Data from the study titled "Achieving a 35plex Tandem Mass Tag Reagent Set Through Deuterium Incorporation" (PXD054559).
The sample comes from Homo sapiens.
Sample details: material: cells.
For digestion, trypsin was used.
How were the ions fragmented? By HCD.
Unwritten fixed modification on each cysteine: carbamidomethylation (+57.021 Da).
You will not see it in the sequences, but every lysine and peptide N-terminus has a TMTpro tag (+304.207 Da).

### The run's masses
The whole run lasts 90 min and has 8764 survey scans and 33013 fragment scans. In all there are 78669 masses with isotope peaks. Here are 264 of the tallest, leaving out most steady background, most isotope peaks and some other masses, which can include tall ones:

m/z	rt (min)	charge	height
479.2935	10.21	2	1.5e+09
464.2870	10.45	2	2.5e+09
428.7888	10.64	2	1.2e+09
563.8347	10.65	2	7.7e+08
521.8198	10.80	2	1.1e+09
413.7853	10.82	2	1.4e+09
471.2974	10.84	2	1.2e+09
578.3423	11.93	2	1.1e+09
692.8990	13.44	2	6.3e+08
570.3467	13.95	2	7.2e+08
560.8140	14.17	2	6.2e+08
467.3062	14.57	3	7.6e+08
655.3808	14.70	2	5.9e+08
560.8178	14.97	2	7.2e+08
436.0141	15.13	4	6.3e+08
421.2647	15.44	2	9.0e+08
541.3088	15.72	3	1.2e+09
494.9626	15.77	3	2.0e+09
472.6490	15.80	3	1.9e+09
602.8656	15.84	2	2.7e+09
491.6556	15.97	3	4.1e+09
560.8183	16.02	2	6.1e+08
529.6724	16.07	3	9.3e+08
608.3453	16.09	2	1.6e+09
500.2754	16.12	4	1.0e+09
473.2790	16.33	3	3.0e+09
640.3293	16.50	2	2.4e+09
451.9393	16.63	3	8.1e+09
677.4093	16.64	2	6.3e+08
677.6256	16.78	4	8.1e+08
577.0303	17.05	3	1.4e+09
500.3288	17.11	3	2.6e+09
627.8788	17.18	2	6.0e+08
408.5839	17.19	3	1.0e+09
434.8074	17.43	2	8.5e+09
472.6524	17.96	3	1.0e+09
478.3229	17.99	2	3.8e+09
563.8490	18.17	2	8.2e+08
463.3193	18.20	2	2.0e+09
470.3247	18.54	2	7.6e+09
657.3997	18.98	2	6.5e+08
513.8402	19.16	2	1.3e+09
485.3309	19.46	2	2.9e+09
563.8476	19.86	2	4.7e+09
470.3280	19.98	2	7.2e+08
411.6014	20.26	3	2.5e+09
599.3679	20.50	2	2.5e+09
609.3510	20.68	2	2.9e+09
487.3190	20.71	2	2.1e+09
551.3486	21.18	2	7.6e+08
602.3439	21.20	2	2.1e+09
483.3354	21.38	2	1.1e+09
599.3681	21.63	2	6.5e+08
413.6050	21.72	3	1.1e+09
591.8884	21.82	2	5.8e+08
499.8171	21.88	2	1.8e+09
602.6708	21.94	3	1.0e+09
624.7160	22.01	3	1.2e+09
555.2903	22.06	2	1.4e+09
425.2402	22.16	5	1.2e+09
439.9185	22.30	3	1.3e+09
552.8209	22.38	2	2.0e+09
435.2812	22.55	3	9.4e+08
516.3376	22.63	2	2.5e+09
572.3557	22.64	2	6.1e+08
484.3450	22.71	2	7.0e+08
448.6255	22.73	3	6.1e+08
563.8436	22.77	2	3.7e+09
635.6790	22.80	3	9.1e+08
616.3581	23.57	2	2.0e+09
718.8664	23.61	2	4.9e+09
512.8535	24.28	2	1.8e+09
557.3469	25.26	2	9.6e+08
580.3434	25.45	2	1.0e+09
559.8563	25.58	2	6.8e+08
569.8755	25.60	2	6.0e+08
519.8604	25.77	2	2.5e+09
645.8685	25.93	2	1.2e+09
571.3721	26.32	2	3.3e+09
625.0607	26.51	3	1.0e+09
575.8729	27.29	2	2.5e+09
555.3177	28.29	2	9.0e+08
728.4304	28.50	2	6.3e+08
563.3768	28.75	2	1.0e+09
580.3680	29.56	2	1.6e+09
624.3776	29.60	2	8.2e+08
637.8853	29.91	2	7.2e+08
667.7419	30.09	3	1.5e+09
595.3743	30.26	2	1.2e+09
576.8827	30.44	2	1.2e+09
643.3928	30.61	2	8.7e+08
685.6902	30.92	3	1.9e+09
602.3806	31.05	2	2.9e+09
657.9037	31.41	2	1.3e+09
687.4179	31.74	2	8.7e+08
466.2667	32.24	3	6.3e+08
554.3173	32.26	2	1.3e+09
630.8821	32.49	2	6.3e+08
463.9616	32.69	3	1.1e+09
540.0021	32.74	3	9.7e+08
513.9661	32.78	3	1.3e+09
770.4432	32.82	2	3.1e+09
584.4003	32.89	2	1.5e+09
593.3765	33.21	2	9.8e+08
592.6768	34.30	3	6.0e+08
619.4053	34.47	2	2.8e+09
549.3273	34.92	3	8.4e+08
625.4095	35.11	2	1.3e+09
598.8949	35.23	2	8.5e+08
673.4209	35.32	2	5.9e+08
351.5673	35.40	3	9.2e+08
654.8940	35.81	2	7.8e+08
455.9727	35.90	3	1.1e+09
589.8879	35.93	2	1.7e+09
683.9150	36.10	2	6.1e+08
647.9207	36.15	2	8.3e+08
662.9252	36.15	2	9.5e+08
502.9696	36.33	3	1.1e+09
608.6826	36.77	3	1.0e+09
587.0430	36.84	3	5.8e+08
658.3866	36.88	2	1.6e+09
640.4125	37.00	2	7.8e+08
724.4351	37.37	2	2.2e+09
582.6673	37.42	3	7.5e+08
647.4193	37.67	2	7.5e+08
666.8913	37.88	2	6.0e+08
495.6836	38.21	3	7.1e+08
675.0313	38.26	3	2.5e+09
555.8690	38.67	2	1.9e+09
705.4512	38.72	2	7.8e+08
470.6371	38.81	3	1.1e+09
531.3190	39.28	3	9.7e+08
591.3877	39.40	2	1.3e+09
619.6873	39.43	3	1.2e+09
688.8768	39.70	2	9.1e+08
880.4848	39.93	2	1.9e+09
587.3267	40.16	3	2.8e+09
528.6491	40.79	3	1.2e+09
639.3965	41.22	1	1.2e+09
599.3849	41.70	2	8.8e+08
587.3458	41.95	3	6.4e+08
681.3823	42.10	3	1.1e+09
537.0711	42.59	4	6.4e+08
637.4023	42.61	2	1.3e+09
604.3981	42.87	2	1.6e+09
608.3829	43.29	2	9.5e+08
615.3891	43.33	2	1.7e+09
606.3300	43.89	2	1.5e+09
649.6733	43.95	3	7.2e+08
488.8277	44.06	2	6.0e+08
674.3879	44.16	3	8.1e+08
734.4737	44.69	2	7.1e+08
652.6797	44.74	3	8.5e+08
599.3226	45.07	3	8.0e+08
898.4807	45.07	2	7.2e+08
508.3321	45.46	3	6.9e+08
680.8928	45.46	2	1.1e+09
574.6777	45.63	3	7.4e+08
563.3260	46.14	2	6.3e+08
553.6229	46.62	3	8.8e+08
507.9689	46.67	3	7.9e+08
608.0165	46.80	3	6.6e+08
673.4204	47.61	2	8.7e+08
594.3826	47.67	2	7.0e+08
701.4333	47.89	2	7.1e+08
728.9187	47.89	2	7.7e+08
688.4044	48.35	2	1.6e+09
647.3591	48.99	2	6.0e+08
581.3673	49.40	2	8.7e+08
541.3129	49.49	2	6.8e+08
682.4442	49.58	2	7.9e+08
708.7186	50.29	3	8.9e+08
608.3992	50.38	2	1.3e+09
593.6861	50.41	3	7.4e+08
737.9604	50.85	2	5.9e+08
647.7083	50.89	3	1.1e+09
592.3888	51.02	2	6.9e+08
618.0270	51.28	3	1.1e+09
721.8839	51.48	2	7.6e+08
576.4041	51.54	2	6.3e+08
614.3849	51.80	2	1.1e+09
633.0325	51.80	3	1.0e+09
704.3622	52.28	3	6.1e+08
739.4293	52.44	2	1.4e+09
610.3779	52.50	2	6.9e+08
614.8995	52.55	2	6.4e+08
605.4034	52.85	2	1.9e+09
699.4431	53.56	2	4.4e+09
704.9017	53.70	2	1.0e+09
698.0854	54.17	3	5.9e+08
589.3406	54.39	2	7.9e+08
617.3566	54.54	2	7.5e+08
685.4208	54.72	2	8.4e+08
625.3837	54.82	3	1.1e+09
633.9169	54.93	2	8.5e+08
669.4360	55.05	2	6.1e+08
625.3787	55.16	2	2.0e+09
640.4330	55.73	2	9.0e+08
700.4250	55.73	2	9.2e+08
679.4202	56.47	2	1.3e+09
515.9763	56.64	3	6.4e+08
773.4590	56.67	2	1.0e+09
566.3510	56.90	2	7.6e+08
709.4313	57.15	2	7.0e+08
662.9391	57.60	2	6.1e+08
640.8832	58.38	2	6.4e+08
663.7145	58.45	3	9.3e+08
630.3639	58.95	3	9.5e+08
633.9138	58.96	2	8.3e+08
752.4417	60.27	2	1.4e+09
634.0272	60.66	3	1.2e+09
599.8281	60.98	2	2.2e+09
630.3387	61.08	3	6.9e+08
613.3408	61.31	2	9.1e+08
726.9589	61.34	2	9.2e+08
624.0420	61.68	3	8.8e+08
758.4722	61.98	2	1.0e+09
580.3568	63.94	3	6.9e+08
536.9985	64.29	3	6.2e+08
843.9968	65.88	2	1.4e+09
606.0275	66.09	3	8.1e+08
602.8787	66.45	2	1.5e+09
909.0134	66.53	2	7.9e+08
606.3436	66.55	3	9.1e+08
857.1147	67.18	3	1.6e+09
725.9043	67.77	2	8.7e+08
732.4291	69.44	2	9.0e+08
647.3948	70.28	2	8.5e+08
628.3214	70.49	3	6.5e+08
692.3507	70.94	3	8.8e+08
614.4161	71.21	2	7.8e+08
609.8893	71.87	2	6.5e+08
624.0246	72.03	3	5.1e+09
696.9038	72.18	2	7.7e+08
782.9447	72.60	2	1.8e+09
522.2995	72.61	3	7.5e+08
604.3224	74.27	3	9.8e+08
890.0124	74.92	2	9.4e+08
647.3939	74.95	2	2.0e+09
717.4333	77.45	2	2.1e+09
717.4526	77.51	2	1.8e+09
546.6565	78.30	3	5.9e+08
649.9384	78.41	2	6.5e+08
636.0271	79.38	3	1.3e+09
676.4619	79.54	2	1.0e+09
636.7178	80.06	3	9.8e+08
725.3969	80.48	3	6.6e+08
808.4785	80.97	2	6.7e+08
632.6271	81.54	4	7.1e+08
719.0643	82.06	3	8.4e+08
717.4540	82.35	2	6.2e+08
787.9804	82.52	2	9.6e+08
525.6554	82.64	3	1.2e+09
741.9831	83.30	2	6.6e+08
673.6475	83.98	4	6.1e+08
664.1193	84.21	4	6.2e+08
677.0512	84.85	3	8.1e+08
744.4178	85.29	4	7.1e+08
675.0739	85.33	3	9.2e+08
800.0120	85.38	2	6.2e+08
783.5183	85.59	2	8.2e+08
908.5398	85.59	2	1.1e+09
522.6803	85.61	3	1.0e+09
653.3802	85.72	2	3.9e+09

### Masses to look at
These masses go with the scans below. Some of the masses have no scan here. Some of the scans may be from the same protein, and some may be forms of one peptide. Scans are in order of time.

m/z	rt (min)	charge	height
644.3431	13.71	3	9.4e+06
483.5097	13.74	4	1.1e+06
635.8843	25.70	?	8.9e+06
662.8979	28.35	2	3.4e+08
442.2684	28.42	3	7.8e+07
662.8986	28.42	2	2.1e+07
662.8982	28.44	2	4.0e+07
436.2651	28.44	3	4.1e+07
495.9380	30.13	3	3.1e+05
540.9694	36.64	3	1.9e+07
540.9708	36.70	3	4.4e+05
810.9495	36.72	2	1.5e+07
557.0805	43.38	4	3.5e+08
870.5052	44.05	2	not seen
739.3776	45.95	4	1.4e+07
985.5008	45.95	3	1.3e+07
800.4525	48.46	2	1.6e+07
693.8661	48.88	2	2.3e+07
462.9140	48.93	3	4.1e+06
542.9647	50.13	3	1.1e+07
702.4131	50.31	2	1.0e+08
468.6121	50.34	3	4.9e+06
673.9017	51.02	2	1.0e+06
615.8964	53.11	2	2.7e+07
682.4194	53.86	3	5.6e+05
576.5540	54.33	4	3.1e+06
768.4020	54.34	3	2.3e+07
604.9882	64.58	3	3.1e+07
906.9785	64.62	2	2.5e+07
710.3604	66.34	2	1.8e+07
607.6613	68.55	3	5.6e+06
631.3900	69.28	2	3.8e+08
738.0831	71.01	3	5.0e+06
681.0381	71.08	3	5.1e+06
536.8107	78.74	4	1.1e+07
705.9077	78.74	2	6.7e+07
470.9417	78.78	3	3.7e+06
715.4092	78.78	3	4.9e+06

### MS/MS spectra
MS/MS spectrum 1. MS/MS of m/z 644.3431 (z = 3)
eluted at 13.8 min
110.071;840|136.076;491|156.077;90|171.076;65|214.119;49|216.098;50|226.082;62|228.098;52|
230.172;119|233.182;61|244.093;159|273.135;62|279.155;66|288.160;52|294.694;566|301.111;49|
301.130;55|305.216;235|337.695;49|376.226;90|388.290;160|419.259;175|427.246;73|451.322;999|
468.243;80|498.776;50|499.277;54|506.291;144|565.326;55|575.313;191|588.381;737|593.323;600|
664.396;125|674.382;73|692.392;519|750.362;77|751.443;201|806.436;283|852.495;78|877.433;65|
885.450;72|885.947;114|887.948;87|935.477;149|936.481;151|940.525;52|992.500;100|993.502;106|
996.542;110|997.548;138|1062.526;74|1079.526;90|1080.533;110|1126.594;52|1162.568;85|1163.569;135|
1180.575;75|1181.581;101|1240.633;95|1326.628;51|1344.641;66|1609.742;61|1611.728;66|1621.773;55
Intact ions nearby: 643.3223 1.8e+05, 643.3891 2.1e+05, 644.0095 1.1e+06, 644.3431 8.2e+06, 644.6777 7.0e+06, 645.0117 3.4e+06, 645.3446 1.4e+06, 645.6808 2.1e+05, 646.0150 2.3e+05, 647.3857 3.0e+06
Peptide: NSSVNEGSTYHK (very strong)
Source protein: Protein phosphatase 1 regulatory subunit 12A (PPP1R12A, O14974)
Peak labels: 451.32 is y1+ | 588.38 is y2+ | 294.69 is y2++ | 751.44 is y3+ | 376.23 is y3++ | 852.50 is y4+ | 996.54 is y6+ | 498.78 is y6++ | 419.26 is b1+ | 506.29 is b2+ | 593.32 is b3+ | 692.39 is b4+ | 806.44 is b5+ | 935.48 is b6+ | 992.50 is b7+ | 1079.53 is b8+ | 1180.58 is b9+ | 575.31 is b3-H2O+ | 674.38 is b4-H2O+ | 1162.57 is b9-H2O+ | 1326.63 is b10-NH3+ | 565.33 is a3+ | 664.40 is a4+ | 214.12 is int. VN | 216.10 is int. NE-CO | 226.08 is int. NE-H2O | 244.09 is int. NE | 273.14 is int. YH-CO | 301.13 is int. YH | 110.07 is imm. H | 136.08 is imm. Y | 305.22 is intact tag | 499.28 is y6++ isotope | 936.48 is b6+ isotope | 993.50 is b7+ isotope | 1080.53 is b8+ isotope | 1181.58 is b9+ isotope

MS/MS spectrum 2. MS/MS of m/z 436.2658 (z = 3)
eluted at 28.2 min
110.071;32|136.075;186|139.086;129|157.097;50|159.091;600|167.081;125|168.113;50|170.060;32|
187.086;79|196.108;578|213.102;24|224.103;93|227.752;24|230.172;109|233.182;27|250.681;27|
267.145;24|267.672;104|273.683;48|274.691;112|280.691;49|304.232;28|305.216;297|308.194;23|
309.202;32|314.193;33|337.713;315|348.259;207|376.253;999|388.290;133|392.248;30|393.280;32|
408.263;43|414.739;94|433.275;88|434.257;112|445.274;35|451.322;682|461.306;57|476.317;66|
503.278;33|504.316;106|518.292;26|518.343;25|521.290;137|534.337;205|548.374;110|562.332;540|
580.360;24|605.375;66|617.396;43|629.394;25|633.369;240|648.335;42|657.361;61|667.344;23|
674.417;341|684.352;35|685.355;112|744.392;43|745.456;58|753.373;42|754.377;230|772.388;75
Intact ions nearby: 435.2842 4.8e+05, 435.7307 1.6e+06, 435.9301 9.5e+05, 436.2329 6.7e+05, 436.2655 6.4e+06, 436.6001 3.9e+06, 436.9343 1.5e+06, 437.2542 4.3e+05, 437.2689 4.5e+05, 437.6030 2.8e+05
Peptide: AWAGS(-18.01)PK (strong)
Source protein: D-3-phosphoglycerate dehydrogenase (PHGDH, O43175)
Peak labels: 451.32 is y1+ | 548.37 is y2+ | 274.69 is y2++ | 617.40 is y3+ | 309.20 is y3++ | 674.42 is y4+ | 337.71 is y4++ | 745.46 is y5+ | 376.25 is b1+ | 562.33 is b2+ | 633.37 is b3+ | 348.26 is a1+ | 534.34 is a2+ | 605.38 is a3+ | 139.09 is int. S(-18.01)P-CO | 167.08 is int. S(-18.01)P | 224.10 is int. GS(-18.01)P | 159.09 is imm. W | 305.22 is intact tag

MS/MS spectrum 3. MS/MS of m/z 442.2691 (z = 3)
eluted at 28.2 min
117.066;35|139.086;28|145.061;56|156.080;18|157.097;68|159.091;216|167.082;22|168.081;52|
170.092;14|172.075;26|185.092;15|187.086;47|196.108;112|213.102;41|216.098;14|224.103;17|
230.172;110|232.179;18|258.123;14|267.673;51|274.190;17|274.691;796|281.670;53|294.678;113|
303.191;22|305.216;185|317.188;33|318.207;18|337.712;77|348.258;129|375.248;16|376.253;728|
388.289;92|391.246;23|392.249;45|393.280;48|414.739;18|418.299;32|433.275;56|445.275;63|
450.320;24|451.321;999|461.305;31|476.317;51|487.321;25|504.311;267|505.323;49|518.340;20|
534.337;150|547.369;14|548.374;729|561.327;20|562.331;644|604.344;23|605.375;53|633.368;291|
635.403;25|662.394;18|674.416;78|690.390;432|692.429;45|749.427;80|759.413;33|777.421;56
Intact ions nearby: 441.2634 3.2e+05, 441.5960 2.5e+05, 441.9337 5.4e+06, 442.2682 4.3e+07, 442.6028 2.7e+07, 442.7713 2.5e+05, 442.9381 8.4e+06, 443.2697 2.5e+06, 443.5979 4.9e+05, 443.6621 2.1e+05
Against scan 2, the neutral mass is about 18.01 Da heavier. The peaks in common include scan 2's b1+, b2+, b3+, y1+, y2+ and y2++. Shifted by that mass, divided by the ion's charge: scan 2's y3+ to 635.40, y3++ to 318.21, y4+ to 692.43.
Peptide: AWAGSPK (very strong)
Source protein: D-3-phosphoglycerate dehydrogenase (PHGDH, O43175)
Peak labels: 451.32 is y1+ | 548.37 is y2+ | 274.69 is y2++ | 635.40 is y3+ | 318.21 is y3++ | 692.43 is y4+ | 317.19 is y6+++ | 376.25 is b1+ | 562.33 is b2+ | 633.37 is b3+ | 690.39 is b4+ | 777.42 is b5+ | 674.42 is y4-H2O+ | 337.71 is y4-H2O++ | 759.41 is b5-H2O+ | 348.26 is a1+ | 534.34 is a2+ | 605.38 is a3+ | 662.39 is a4+ | 749.43 is a5+ | 117.07 is int. GS-CO | 145.06 is int. GS | 157.10 is int. SP-CO | 167.08 is int. SP-H2O | 185.09 is int. SP | 216.10 is int. AGS | 258.12 is int. WA | 159.09 is imm. W | 305.22 is intact tag

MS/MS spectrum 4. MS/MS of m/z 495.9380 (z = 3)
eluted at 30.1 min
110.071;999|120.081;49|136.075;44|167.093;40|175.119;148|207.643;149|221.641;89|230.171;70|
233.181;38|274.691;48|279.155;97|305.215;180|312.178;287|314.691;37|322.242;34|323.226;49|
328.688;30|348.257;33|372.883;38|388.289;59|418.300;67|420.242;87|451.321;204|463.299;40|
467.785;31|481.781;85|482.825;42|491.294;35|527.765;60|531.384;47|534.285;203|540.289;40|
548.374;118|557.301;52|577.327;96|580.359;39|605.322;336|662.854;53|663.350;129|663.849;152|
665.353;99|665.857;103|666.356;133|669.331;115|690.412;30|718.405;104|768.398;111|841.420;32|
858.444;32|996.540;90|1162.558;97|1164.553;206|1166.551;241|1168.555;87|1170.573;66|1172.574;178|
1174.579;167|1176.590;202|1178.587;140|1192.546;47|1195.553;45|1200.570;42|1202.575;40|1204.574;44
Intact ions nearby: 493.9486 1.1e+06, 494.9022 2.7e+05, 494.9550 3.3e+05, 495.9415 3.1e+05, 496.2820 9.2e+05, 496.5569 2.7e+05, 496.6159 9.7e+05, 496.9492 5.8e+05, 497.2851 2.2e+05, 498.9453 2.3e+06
Peptide: DNALVELDHR (very strong)
Source protein: Phospholipase DDHD1 (DDHD1, Q8NEL9)
Peak labels: 175.12 is y1+ | 312.18 is y2+ | 540.29 is y4+ | 669.33 is y5+ | 768.40 is y6+ | 420.24 is b1+ | 534.29 is b2+ | 605.32 is b3+ | 718.41 is b4+ | 577.33 is a3+ | 690.41 is a4+ | 110.07 is imm. H | 305.22 is intact tag

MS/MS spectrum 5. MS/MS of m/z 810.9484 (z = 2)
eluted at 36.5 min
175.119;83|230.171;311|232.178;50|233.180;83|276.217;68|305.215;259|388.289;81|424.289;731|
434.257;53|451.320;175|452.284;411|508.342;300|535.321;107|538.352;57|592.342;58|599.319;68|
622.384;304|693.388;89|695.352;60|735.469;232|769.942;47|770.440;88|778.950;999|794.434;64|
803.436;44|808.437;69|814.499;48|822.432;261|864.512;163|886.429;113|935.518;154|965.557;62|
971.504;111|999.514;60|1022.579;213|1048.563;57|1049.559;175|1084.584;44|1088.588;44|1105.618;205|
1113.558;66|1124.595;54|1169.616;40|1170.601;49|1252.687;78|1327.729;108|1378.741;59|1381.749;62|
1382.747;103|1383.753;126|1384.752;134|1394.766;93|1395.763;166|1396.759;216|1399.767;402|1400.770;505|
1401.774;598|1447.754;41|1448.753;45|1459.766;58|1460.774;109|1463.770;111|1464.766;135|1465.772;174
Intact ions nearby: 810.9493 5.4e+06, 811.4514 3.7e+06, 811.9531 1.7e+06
Peptide: FM(+15.99)GTELNGK (very strong)
Source protein: D-3-phosphoglycerate dehydrogenase (PHGDH, O43175)
Peak labels: 451.32 is y1+ | 508.34 is y2+ | 622.38 is y3+ | 735.47 is y4+ | 864.51 is y5+ | 965.56 is y6+ | 1022.58 is y7+ | 1169.62 is y8+ | 452.28 is b1+ | 599.32 is b2+ | 886.43 is b5+ | 999.51 is b6+ | 1113.56 is b7+ | 1105.62 is y8-CH4SO+ | 535.32 is b2-CH4SO+ | 592.34 is b3-CH4SO+ | 693.39 is b4-CH4SO+ | 822.43 is b5-CH4SO+ | 935.52 is b6-CH4SO+ | 1049.56 is b7-CH4SO+ | 424.29 is a1+ | 778.95 is precursor-CH4SO++ | 305.22 is intact tag

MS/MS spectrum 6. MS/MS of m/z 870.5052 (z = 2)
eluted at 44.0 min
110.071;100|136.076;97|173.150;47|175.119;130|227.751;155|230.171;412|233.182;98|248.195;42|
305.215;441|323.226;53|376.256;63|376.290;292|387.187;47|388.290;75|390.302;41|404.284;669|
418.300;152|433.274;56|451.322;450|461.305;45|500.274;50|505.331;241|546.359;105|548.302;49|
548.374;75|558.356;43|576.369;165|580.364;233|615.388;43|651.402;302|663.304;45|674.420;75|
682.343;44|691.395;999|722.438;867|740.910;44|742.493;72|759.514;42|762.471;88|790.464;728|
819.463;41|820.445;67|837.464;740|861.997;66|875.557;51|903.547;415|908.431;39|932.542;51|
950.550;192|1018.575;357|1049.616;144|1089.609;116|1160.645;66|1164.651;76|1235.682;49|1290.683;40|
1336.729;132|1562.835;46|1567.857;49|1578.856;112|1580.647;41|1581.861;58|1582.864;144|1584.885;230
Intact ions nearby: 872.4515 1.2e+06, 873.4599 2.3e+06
Peptide: VTADVIN(+0.98)AAEK (very strong)
Source protein: D-3-phosphoglycerate dehydrogenase (PHGDH, O43175)
Peak labels: 451.32 is y1+ | 580.36 is y2+ | 651.40 is y3+ | 722.44 is y4+ | 837.46 is y5+ | 950.55 is y6+ | 1049.62 is y7+ | 1164.65 is y8+ | 1235.68 is y9+ | 1336.73 is y10+ | 404.28 is b1+ | 505.33 is b2+ | 576.37 is b3+ | 691.40 is b4+ | 790.46 is b5+ | 903.55 is b6+ | 1018.58 is b7+ | 1089.61 is b8+ | 1160.65 is b9+ | 820.45 is y5-NH3+ | 932.54 is y6-H2O+ | 558.36 is b3-H2O+ | 376.29 is a1+ | 548.37 is a3+ | 762.47 is a5+ | 875.56 is a6+ | 862.00 is precursor-NH3++ | 387.19 is int. TADV | 305.22 is intact tag

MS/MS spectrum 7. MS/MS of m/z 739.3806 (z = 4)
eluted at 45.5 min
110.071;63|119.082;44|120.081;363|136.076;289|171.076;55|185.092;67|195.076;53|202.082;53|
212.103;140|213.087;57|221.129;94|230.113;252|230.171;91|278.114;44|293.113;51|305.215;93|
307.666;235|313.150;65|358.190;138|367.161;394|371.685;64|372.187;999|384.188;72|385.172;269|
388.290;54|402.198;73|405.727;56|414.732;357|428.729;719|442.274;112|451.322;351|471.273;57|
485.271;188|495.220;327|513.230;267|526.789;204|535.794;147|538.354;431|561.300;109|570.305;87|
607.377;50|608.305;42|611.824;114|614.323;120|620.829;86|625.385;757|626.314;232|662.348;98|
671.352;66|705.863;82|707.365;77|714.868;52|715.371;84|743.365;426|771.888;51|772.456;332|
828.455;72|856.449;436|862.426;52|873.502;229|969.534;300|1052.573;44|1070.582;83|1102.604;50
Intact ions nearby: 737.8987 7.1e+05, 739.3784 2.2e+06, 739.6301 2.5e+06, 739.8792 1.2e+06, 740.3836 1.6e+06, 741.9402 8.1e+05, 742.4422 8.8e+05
Peptide: HGDEIITSTTSNYETQTFSSK (very strong)
Source protein: Pre-mRNA-processing-splicing factor 8 (PRPF8, Q6P2Q9)
Peak labels: 451.32 is y1+ | 538.35 is y2+ | 625.39 is y3+ | 772.46 is y4+ | 873.50 is y5+ | 1102.60 is y7+ | 442.27 is b1+ | 614.32 is b3+ | 307.67 is b3++ | 743.37 is b4+ | 372.19 is b4++ | 856.45 is b5+ | 428.73 is b5++ | 969.53 is b6+ | 485.27 is b6++ | 1070.58 is b7+ | 535.79 is b7++ | 862.43 is b13++ | 607.38 is y3-H2O+ | 1052.57 is b7-H2O+ | 526.79 is b7-H2O++ | 570.31 is b8-H2O++ | 620.83 is b9-H2O++ | 671.35 is b10-H2O++ | 714.87 is b11-H2O++ | 771.89 is b12-H2O++ | 715.37 is a4+ | 828.46 is a5+ | 202.08 is int. SN | 212.10 is int. TQ-H2O | 230.11 is int. TQ | 278.11 is int. NY | 293.11 is int. YE | 110.07 is imm. H | 120.08 is imm. F | 136.08 is imm. Y | 305.22 is intact tag

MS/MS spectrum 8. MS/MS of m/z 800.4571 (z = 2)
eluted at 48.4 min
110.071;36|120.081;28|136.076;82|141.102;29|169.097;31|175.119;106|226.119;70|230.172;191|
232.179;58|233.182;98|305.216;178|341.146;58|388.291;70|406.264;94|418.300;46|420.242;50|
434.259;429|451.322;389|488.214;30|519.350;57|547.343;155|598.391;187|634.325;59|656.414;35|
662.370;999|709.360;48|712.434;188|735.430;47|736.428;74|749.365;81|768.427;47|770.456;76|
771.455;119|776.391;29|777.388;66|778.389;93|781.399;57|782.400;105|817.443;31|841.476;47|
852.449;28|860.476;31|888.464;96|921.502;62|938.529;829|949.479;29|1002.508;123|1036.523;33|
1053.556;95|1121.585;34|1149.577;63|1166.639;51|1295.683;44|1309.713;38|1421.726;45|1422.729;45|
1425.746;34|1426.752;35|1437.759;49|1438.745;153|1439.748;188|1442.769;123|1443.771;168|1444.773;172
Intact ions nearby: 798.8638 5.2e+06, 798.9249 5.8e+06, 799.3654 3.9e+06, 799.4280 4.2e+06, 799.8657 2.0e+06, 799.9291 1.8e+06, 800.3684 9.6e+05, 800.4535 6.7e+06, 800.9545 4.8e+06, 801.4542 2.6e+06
Peptide: EIDPENFK (strong)
Source protein: Small subunit processome component 20 homolog (UTP20, O75691)
Peak labels: 451.32 is y1+ | 598.39 is y2+ | 712.43 is y3+ | 841.48 is y4+ | 938.53 is y5+ | 1053.56 is y6+ | 1166.64 is y7+ | 434.26 is b1+ | 547.34 is b2+ | 662.37 is b3+ | 888.46 is b5+ | 1002.51 is b6+ | 1149.58 is b7+ | 921.50 is y5-NH3+ | 1036.52 is y6-NH3+ | 406.26 is a1+ | 519.35 is a2+ | 860.48 is a5+ | 1121.59 is a7+ | 341.15 is int. PEN | 488.21 is int. PENF | 120.08 is imm. F | 305.22 is intact tag

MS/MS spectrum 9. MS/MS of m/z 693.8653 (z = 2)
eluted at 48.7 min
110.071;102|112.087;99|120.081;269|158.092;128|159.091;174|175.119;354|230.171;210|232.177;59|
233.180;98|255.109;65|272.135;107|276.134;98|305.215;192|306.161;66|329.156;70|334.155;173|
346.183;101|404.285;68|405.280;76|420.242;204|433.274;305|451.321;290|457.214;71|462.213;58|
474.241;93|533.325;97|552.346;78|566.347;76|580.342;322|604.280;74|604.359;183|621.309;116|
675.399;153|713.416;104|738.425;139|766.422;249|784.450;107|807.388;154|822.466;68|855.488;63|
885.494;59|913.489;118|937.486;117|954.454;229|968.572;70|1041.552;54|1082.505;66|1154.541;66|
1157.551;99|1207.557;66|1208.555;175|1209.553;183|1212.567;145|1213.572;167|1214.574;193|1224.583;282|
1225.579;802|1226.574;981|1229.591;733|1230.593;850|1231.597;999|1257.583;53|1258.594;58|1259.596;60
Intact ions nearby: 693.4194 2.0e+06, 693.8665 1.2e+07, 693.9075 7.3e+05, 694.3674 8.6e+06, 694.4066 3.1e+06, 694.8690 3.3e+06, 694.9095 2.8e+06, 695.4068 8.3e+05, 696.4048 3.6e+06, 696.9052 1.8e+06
Peptide: QFWFQGNR (very strong)
Source protein: Alpha-ketoglutarate-dependent dioxygenase FTO (FTO, Q9C0B1)
Peak labels: 175.12 is y1+ | 346.18 is y3+ | 474.24 is y4+ | 621.31 is y5+ | 807.39 is y6+ | 954.45 is y7+ | 433.27 is b1+ | 580.34 is b2+ | 766.42 is b3+ | 913.49 is b4+ | 1041.55 is b5+ | 158.09 is y1-NH3+ | 272.14 is y2-NH3+ | 329.16 is y3-NH3+ | 457.21 is y4-NH3+ | 604.28 is y5-NH3+ | 405.28 is a1+ | 552.35 is a2+ | 738.43 is a3+ | 885.49 is a4+ | 462.21 is int. WFQ | 112.09 is imm. R-NH3 | 120.08 is imm. F | 159.09 is imm. W | 305.22 is intact tag

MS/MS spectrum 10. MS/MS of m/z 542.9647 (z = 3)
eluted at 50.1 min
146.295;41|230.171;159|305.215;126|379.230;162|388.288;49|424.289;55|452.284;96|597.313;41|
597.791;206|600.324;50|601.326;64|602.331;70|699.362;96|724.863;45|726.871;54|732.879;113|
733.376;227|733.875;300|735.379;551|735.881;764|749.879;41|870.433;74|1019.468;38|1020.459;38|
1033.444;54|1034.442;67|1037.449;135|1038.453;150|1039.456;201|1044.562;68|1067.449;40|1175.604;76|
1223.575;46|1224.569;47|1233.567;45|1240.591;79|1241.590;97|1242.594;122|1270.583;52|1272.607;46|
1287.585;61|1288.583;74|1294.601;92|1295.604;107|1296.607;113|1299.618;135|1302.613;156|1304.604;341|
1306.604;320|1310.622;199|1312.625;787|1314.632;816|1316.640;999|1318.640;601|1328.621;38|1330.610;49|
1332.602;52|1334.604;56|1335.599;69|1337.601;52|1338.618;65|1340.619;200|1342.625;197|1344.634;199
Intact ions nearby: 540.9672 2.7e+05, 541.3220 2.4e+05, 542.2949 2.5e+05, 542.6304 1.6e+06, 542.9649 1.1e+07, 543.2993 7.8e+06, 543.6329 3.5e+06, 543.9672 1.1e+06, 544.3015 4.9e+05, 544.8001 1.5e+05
Peptide: no reliable match

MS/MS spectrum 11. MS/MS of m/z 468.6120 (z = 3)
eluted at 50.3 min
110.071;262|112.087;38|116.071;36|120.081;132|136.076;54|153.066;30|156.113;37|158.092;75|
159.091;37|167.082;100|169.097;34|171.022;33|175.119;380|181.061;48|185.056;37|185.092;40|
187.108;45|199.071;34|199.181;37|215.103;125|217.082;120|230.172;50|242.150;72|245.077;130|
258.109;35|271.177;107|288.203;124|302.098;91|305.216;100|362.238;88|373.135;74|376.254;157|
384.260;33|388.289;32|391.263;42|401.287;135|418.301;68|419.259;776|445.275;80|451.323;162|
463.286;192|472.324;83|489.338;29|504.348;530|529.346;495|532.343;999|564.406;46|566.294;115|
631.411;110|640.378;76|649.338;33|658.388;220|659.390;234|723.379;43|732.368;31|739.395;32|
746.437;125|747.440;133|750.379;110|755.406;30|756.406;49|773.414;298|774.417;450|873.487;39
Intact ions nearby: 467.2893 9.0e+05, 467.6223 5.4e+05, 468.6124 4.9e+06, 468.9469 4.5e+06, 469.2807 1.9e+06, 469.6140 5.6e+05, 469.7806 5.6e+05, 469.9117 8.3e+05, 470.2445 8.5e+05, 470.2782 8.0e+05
Peptide: GGIVDEGALLR (very strong)
Source protein: D-3-phosphoglycerate dehydrogenase (PHGDH, O43175)
Peak labels: 175.12 is y1+ | 288.20 is y2+ | 401.29 is y3+ | 472.32 is y4+ | 529.35 is y5+ | 658.39 is y6+ | 773.41 is y7+ | 362.24 is b1+ | 419.26 is b2+ | 532.34 is b3+ | 631.41 is b4+ | 746.44 is b5+ | 158.09 is y1-NH3+ | 271.18 is y2-NH3+ | 384.26 is y3-NH3+ | 640.38 is y6-H2O+ | 755.41 is y7-H2O+ | 391.26 is a2+ | 504.35 is a3+ | 187.11 is int. VD-CO | 215.10 is int. VD | 217.08 is int. DE-CO | 242.15 is int. GAL | 245.08 is int. DE | 258.11 is int. EGA | 302.10 is int. DEG | 373.14 is int. DEGA | 112.09 is imm. R-NH3 | 305.22 is intact tag

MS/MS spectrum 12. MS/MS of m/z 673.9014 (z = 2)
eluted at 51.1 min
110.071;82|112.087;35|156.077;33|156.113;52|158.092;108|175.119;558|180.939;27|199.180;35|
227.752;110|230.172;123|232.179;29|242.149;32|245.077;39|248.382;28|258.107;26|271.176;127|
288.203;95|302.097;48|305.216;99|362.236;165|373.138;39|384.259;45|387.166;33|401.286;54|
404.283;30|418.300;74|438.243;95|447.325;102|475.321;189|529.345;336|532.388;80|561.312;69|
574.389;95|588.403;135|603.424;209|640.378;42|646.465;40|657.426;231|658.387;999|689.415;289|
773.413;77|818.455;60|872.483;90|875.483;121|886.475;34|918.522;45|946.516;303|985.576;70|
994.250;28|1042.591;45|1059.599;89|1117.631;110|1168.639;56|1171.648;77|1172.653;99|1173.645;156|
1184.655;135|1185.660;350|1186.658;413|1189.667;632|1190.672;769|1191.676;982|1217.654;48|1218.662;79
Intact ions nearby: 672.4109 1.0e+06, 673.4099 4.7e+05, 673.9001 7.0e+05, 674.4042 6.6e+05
Against scan 11, the neutral mass is about 57.03 Da lighter. Recurring here: scan 11's b1+, y1+, y2+, y3+, y5+, y6+ and y7+. Shifted by that mass: that scan's b3+ to 475.32 (b2+ here), b4+ to 574.39 (b3+ here), b5+ to 689.42 (b4+ here).
Peptide: GIVDEGALLR (very strong)
Source protein: D-3-phosphoglycerate dehydrogenase (PHGDH, O43175)
Peak labels: 175.12 is y1+ | 288.20 is y2+ | 401.29 is y3+ | 529.35 is y5+ | 658.39 is y6+ | 773.41 is y7+ | 872.48 is y8+ | 362.24 is b1+ | 475.32 is b2+ | 574.39 is b3+ | 689.42 is b4+ | 818.46 is b5+ | 875.48 is b6+ | 946.52 is b7+ | 1059.60 is b8+ | 158.09 is y1-NH3+ | 271.18 is y2-NH3+ | 384.26 is y3-NH3+ | 640.38 is y6-H2O+ | 447.33 is a2+ | 918.52 is a7+ | 242.15 is int. GAL | 245.08 is int. DE | 258.11 is int. EGA | 302.10 is int. DEG | 373.14 is int. DEGA | 112.09 is imm. R-NH3 | 305.22 is intact tag

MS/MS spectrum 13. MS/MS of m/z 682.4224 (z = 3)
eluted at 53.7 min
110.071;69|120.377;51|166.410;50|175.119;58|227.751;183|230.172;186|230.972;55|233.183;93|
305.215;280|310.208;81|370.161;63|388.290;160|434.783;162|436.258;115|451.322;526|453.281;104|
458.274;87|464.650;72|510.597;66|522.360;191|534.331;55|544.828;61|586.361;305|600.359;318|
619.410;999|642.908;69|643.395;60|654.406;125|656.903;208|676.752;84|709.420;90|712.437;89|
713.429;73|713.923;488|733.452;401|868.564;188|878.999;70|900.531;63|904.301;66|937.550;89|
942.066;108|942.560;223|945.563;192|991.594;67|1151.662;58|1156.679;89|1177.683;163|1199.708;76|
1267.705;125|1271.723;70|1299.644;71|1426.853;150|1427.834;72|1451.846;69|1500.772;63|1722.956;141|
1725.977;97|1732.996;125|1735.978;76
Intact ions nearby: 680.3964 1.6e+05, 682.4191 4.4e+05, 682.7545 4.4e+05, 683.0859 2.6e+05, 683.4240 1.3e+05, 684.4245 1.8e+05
Peptide: MKPSFLNPAK (very strong)
Source protein: Phospholipase DDHD1 (DDHD1, Q8NEL9)
Peak labels: 451.32 is y1+ | 522.36 is y2+ | 619.41 is y3+ | 310.21 is y3++ | 733.45 is y4+ | 1177.68 is y8+ | 436.26 is b1+ | 868.56 is b2+ | 434.78 is b2++ | 1199.71 is b5+ | 600.36 is b5++ | 656.90 is b6++ | 1426.85 is b7+ | 713.92 is b7++ | 676.75 is precursor-NH3+++ | 305.22 is intact tag

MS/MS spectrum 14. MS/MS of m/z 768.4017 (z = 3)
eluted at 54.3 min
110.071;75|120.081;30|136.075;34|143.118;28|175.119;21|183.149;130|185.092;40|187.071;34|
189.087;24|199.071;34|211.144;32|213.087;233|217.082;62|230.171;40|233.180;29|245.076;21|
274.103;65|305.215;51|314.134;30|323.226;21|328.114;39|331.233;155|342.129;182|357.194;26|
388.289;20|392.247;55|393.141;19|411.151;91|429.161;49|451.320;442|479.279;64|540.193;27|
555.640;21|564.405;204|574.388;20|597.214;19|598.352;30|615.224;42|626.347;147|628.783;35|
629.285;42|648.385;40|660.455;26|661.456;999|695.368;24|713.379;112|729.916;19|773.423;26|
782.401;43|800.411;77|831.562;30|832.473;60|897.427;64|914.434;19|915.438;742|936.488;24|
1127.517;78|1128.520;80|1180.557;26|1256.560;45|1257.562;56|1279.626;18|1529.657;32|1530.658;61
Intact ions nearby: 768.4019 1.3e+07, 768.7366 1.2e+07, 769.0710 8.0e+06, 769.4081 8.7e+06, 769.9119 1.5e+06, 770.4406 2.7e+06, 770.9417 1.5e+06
Peptide: SSFSSDPDESEGIPLK (very strong)
Source protein: Isoform Short of Proliferation marker protein Ki-67 (MKI67, P46013-2)
Peak labels: 451.32 is y1+ | 564.41 is y2+ | 661.46 is y3+ | 331.23 is y3++ | 831.56 is y5+ | 392.25 is b1+ | 479.28 is b2+ | 626.35 is b3+ | 713.38 is b4+ | 800.41 is b5+ | 915.44 is b6+ | 1127.52 is b8+ | 1256.56 is b9+ | 1529.66 is b12+ | 695.37 is b4-H2O+ | 782.40 is b5-H2O+ | 897.43 is b6-H2O+ | 598.35 is a3+ | 183.15 is int. IP-CO | 185.09 is int. DP-CO | 187.07 is int. EG | 189.09 is int. ES-CO | 199.07 is int. ES-H2O | 211.14 is int. IP | 213.09 is int. DP | 217.08 is int. ES | 245.08 is int. DE | 274.10 is int. SEG | 328.11 is int. DPD | 342.13 is int. PDE | 429.16 is int. PDES | 615.22 is int. PDESEG | 120.08 is imm. F | 305.22 is intact tag | 1128.52 is b8+ isotope | 1257.56 is b9+ isotope

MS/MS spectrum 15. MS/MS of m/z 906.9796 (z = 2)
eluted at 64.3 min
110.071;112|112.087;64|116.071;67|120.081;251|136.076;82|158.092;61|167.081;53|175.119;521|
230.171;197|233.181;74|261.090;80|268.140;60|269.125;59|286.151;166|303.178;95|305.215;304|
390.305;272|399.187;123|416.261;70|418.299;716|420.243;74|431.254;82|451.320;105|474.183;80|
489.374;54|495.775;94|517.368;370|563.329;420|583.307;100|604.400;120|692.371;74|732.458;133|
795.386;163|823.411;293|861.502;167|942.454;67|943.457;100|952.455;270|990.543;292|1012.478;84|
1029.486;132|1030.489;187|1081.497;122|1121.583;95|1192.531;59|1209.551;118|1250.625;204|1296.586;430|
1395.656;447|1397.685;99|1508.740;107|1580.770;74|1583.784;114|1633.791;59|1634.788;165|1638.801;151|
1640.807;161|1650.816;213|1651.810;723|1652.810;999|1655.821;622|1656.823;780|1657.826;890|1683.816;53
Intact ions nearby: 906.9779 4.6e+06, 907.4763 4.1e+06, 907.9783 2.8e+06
Peptide: LVSQEEMEFIQR (very strong)
Source protein: Alpha-ketoglutarate dehydrogenase component 4 (KGD4, P82909)
Peak labels: 175.12 is y1+ | 303.18 is y2+ | 416.26 is y3+ | 563.33 is y4+ | 692.37 is y5+ | 823.41 is y6+ | 952.46 is y7+ | 1081.50 is y8+ | 1209.55 is y9+ | 1296.59 is y10+ | 1395.66 is y11+ | 418.30 is b1+ | 517.37 is b2+ | 604.40 is b3+ | 732.46 is b4+ | 861.50 is b5+ | 990.54 is b6+ | 1121.58 is b7+ | 1250.63 is b8+ | 1397.69 is b9+ | 158.09 is y1-NH3+ | 286.15 is y2-NH3+ | 1192.53 is y9-NH3+ | 390.31 is a1+ | 489.37 is a2+ | 261.09 is int. EM | 474.18 is int. SQEE | 112.09 is imm. R-NH3 | 120.08 is imm. F | 305.22 is intact tag

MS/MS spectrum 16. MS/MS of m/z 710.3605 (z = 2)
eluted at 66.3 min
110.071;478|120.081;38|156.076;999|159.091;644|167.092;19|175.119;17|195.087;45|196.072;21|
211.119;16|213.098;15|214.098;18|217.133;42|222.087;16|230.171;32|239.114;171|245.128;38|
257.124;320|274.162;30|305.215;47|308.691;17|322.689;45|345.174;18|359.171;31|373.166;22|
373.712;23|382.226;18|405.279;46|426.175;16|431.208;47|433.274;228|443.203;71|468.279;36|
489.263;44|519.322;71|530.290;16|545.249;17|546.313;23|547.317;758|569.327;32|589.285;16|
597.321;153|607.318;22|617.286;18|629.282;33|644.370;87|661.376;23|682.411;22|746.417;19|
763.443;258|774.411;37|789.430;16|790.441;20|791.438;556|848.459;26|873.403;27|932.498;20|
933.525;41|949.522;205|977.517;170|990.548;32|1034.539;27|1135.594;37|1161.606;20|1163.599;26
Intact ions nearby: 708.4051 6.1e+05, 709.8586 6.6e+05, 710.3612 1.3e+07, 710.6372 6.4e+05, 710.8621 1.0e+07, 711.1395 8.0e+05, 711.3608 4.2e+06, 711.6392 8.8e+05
Peptide: QNPFWWTH (very strong)
Source protein: Pre-mRNA-processing-splicing factor 8 (PRPF8, Q6P2Q9)
Peak labels: 156.08 is y1+ | 257.12 is y2+ | 443.20 is y3+ | 629.28 is y4+ | 873.40 is y6+ | 433.27 is b1+ | 547.32 is b2+ | 644.37 is b3+ | 791.44 is b4+ | 977.52 is b5+ | 1163.60 is b6+ | 239.11 is y2-H2O+ | 530.29 is b2-NH3+ | 774.41 is b4-NH3+ | 405.28 is a1+ | 519.32 is a2+ | 763.44 is a4+ | 949.52 is a5+ | 1135.59 is a6+ | 217.13 is int. PF-CO | 245.13 is int. PF | 345.17 is int. WW-CO | 359.17 is int. NPF | 373.17 is int. WW | 431.21 is int. PFW | 545.25 is int. NPFW | 617.29 is int. PFWW | 110.07 is imm. H | 120.08 is imm. F | 159.09 is imm. W | 305.22 is intact tag

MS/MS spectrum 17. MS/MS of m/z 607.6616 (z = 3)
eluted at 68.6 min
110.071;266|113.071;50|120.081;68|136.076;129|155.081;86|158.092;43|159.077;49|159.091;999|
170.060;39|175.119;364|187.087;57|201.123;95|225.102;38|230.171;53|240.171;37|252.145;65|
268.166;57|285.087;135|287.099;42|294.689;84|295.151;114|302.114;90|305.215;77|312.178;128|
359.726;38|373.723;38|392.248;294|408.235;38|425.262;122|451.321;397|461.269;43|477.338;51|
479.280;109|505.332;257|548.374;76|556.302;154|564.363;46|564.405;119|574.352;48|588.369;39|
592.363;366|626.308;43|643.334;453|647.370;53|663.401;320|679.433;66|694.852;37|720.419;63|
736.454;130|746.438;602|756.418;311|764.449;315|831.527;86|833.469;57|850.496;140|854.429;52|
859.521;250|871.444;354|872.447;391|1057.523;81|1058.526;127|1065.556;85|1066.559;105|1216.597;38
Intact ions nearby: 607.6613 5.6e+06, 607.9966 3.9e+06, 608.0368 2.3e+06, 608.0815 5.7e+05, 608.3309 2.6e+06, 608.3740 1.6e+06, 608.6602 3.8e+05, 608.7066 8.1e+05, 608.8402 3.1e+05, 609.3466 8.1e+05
Peptide: SLTGTWDLSMLHR (very strong)
Source protein: Epididymis-specific alpha-mannosidase (MAN2B2, Q9Y2E5)
Peak labels: 175.12 is y1+ | 312.18 is y2+ | 425.26 is y3+ | 556.30 is y4+ | 643.33 is y5+ | 756.42 is y6+ | 871.44 is y7+ | 1057.52 is y8+ | 392.25 is b1+ | 505.33 is b2+ | 663.40 is b4+ | 764.45 is b5+ | 1065.56 is b7+ | 158.09 is y1-NH3+ | 295.15 is y2-NH3+ | 408.24 is y3-NH3+ | 626.31 is y5-NH3+ | 588.37 is b3-H2O+ | 746.44 is b5-H2O+ | 477.34 is a2+ | 736.45 is a5+ | 159.08 is int. TG | 201.12 is int. LS | 302.11 is int. WD | 110.07 is imm. H | 159.09 is imm. W | 305.22 is intact tag | 872.45 is y7+ isotope | 1066.56 is b7+ isotope

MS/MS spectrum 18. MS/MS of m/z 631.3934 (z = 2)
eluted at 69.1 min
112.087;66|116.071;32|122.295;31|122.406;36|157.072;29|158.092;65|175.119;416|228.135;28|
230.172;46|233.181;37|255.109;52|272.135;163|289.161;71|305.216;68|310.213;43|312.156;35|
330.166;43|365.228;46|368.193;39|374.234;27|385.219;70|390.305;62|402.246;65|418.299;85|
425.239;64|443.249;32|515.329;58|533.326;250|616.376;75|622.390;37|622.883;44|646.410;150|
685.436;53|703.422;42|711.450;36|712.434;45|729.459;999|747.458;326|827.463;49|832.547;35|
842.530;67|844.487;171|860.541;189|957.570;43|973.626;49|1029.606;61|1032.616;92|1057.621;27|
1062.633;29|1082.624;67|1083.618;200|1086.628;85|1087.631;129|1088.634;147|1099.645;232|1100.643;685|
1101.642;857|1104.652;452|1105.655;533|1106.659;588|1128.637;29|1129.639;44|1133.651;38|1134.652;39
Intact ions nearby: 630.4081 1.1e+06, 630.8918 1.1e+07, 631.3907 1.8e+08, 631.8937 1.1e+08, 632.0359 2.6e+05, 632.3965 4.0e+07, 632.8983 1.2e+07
Peptide: IDLTLLNR (very strong)
Source protein: Pre-mRNA-processing-splicing factor 8 (PRPF8, Q6P2Q9)
Peak labels: 175.12 is y1+ | 289.16 is y2+ | 402.25 is y3+ | 515.33 is y4+ | 616.38 is y5+ | 729.46 is y6+ | 844.49 is y7+ | 418.30 is b1+ | 533.33 is b2+ | 646.41 is b3+ | 747.46 is b4+ | 860.54 is b5+ | 973.63 is b6+ | 158.09 is y1-NH3+ | 272.14 is y2-NH3+ | 385.22 is y3-NH3+ | 711.45 is y6-H2O+ | 712.43 is y6-NH3+ | 827.46 is y7-NH3+ | 842.53 is b5-H2O+ | 390.31 is a1+ | 832.55 is a5+ | 622.39 is precursor-H2O++ | 622.88 is precursor-NH3++ | 228.14 is int. LN | 312.16 is int. DLT-H2O | 330.17 is int. DLT | 443.25 is int. DLTL | 112.09 is imm. R-NH3 | 305.22 is intact tag

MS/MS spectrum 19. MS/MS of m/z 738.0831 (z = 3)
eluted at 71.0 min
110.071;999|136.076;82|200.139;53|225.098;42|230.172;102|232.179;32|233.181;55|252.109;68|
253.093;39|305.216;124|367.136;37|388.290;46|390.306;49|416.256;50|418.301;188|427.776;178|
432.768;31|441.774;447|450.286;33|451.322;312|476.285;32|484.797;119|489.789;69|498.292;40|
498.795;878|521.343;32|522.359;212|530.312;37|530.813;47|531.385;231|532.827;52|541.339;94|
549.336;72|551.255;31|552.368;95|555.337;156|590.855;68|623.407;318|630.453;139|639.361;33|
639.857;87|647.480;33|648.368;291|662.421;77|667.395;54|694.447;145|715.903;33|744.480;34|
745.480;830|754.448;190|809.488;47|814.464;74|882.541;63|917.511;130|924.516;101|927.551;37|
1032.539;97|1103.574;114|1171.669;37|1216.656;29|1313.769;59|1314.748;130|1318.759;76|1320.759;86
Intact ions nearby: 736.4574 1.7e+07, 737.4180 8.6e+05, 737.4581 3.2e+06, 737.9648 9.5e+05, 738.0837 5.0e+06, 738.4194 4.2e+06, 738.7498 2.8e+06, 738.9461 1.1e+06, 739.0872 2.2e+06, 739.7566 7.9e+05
Peptide: LIVDHNIADYMTAK (very strong)
Source protein: Pre-mRNA-processing-splicing factor 8 (PRPF8, Q6P2Q9)
Peak labels: 451.32 is y1+ | 522.36 is y2+ | 623.41 is y3+ | 754.45 is y4+ | 917.51 is y5+ | 1032.54 is y6+ | 1103.57 is y7+ | 1216.66 is y8+ | 418.30 is b1+ | 531.39 is b2+ | 630.45 is b3+ | 745.48 is b4+ | 882.54 is b5+ | 441.77 is b5++ | 498.80 is b6++ | 555.34 is b7++ | 590.86 is b8++ | 648.37 is b9++ | 432.77 is b5-H2O++ | 489.79 is b6-H2O++ | 639.36 is b9-H2O++ | 639.86 is b9-NH3++ | 390.31 is a1+ | 225.10 is int. DH-CO | 252.11 is int. HN | 253.09 is int. DH | 367.14 is int. DHN | 110.07 is imm. H | 136.08 is imm. Y | 305.22 is intact tag

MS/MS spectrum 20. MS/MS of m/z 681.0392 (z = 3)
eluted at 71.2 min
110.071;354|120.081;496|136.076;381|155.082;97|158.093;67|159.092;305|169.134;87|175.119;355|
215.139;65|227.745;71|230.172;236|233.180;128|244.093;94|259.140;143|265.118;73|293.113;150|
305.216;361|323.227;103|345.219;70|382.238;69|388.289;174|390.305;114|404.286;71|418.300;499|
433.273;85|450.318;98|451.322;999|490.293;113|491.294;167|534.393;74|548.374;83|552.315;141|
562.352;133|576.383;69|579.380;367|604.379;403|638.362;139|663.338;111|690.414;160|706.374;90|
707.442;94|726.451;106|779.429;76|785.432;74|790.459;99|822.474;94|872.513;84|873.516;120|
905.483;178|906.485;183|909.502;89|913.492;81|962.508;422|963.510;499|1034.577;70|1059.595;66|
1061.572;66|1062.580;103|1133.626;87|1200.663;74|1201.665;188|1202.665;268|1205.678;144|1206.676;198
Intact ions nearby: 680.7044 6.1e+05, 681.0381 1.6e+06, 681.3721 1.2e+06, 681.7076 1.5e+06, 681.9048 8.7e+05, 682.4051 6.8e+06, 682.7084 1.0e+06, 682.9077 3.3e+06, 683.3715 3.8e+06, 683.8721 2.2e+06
Peptide: LWWDGVASDQQK (very strong)
Source protein: Epididymis-specific alpha-mannosidase (MAN2B2, Q9Y2E5)
Peak labels: 451.32 is y1+ | 579.38 is y2+ | 707.44 is y3+ | 822.47 is y4+ | 909.50 is y5+ | 418.30 is b1+ | 604.38 is b2+ | 790.46 is b3+ | 905.48 is b4+ | 962.51 is b5+ | 1061.57 is b6+ | 562.35 is y2-NH3+ | 690.41 is y3-NH3+ | 963.51 is y6-NH3+ | 1062.58 is y7-NH3+ | 390.31 is a1+ | 576.38 is a2+ | 244.09 is int. DQ | 159.09 is imm. W | 305.22 is intact tag | 906.49 is b4+ isotope

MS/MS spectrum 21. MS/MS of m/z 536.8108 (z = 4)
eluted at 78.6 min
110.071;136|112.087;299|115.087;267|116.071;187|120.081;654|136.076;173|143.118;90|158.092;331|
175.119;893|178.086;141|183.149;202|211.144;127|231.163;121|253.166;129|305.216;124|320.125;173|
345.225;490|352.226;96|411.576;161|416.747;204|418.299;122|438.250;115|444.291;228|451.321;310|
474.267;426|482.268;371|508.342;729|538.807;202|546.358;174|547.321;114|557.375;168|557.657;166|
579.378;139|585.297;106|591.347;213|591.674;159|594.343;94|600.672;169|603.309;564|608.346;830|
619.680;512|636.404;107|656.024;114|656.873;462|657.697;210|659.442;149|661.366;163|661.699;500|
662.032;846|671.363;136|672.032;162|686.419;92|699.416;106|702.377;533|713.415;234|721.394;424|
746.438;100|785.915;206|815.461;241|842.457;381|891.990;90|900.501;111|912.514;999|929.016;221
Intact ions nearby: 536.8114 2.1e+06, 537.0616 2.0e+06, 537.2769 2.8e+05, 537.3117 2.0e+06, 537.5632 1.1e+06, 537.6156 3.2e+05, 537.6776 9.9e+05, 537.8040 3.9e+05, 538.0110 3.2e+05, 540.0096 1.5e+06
Peptide: RLEEMLRPLVEEGLR (very strong)
Source protein: Delta-aminolevulinic acid dehydratase (ALAD, P13716)
Peak labels: 175.12 is y1+ | 345.23 is y3+ | 474.27 is y4+ | 603.31 is y5+ | 702.38 is y6+ | 815.46 is y7+ | 912.51 is y8+ | 591.35 is y10++ | 656.87 is y11++ | 438.25 is y11+++ | 721.39 is y12++ | 785.92 is y13++ | 842.46 is y14++ | 231.16 is b1++ | 352.23 is b3++ | 416.75 is b4++ | 482.27 is b5++ | 538.81 is b6++ | 411.58 is b7+++ | 557.66 is b11+++ | 900.50 is b12++ | 600.67 is b12+++ | 929.02 is b13++ | 619.68 is b13+++ | 158.09 is y1-NH3+ | 585.30 is y5-H2O+ | 557.38 is b2-NH3+ | 686.42 is b3-NH3+ | 608.35 is b7-NH3++ | 713.42 is b9-NH3++ | 891.99 is b12-NH3++ | 183.15 is int. PL-CO | 211.14 is int. PL | 112.09 is imm. R-NH3 | 305.22 is intact tag

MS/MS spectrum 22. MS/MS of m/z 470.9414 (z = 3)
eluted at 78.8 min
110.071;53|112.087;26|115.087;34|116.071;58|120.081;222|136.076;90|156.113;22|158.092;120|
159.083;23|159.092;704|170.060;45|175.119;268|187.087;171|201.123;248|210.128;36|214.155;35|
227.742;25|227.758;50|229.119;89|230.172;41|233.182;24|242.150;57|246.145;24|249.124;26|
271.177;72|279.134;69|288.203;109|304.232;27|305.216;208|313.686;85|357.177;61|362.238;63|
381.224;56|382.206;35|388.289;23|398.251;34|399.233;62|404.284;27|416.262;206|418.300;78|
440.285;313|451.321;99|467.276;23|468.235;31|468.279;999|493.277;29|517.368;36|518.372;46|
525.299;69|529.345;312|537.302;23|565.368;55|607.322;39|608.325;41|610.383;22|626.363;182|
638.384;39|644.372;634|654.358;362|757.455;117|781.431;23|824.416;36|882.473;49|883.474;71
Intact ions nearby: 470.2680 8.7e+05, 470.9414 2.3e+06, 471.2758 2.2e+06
Peptide: YWIDIQLR (very strong)
Source protein: Pre-mRNA-processing-splicing factor 8 (PRPF8, Q6P2Q9)
Peak labels: 175.12 is y1+ | 288.20 is y2+ | 416.26 is y3+ | 529.35 is y4+ | 644.37 is y5+ | 757.46 is y6+ | 468.28 is b1+ | 654.36 is b2+ | 882.47 is b4+ | 158.09 is y1-NH3+ | 271.18 is y2-NH3+ | 398.25 is y3-H2O+ | 399.23 is y3-NH3+ | 313.69 is y5-H2O++ | 440.29 is a1+ | 626.36 is a2+ | 201.12 is int. ID-CO | 214.16 is int. IQ-CO | 229.12 is int. ID | 242.15 is int. IQ | 357.18 is int. DIQ | 112.09 is imm. R-NH3 | 136.08 is imm. Y | 159.09 is imm. W | 305.22 is intact tag

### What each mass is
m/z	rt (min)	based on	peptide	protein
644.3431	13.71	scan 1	NSSVNEGSTYHK	PPP1R12A
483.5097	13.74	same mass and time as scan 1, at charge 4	NSSVNEGSTYHK	PPP1R12A
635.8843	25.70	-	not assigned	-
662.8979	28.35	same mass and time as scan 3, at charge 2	AWAGSPK	PHGDH
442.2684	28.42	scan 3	AWAGSPK	PHGDH
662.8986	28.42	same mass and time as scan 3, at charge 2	AWAGSPK	PHGDH
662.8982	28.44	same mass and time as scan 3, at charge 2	AWAGSPK	PHGDH
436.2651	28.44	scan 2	AWAGS(-18.01)PK	PHGDH
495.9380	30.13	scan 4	DNALVELDHR	DDHD1
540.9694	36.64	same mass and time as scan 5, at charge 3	FM(+15.99)GTELNGK	PHGDH
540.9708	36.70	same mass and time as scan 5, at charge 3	FM(+15.99)GTELNGK	PHGDH
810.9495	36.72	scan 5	FM(+15.99)GTELNGK	PHGDH
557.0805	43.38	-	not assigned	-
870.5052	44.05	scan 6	VTADVIN(+0.98)AAEK	PHGDH
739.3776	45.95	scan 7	HGDEIITSTTSNYETQTFSSK	PRPF8
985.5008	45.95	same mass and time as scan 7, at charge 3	HGDEIITSTTSNYETQTFSSK	PRPF8
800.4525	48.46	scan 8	EIDPENFK	UTP20
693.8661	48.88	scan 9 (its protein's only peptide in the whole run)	QFWFQGNR	FTO (rests on one peptide)
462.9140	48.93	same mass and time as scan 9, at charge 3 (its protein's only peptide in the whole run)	QFWFQGNR	FTO (rests on one peptide)
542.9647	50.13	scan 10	not assigned	-
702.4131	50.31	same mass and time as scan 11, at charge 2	GGIVDEGALLR	PHGDH
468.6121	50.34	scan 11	GGIVDEGALLR	PHGDH
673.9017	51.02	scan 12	GIVDEGALLR	PHGDH
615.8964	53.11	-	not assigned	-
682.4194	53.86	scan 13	MKPSFLNPAK	DDHD1
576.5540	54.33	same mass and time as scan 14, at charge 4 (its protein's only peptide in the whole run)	SSFSSDPDESEGIPLK	MKI67 (rests on one peptide)
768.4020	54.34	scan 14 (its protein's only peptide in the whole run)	SSFSSDPDESEGIPLK	MKI67 (rests on one peptide)
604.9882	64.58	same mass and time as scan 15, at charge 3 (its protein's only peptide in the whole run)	LVSQEEMEFIQR	KGD4 (rests on one peptide)
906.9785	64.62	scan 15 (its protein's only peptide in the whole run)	LVSQEEMEFIQR	KGD4 (rests on one peptide)
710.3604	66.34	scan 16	QNPFWWTH	PRPF8
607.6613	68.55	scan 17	SLTGTWDLSMLHR	MAN2B2
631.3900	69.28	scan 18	IDLTLLNR	PRPF8
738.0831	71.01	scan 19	LIVDHNIADYMTAK	PRPF8
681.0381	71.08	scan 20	LWWDGVASDQQK	MAN2B2
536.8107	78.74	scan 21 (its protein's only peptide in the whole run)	RLEEMLRPLVEEGLR	ALAD (rests on one peptide)
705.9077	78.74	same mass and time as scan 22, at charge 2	YWIDIQLR	PRPF8
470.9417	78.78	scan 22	YWIDIQLR	PRPF8
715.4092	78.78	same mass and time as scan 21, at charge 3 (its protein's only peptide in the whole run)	RLEEMLRPLVEEGLR	ALAD (rests on one peptide)

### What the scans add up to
- Scans 2, 3, 5, 6, 11 and 12: 5 peptides of D-3-phosphoglycerate dehydrogenase (PHGDH, O43175). These scans cover residues 59-69, 138-146, 237-247 and 345-351 of its 533 residues.
- Scans 4 and 13: 2 peptides of Phospholipase DDHD1 (DDHD1, Q8NEL9). These scans cover residues 698-707 and 837-846 of its 900 residues.
- Scans 7, 16, 18, 19 and 22: 5 peptides of Pre-mRNA-processing-splicing factor 8 (PRPF8, Q6P2Q9). These scans cover residues 988-995, 999-1012, 1450-1457, 1660-1667 and 2050-2070 of its 2335 residues.
- Scans 17 and 20: 2 peptides of Epididymis-specific alpha-mannosidase (MAN2B2, Q9Y2E5). These scans cover residues 82-93 and 954-966 of its 1009 residues.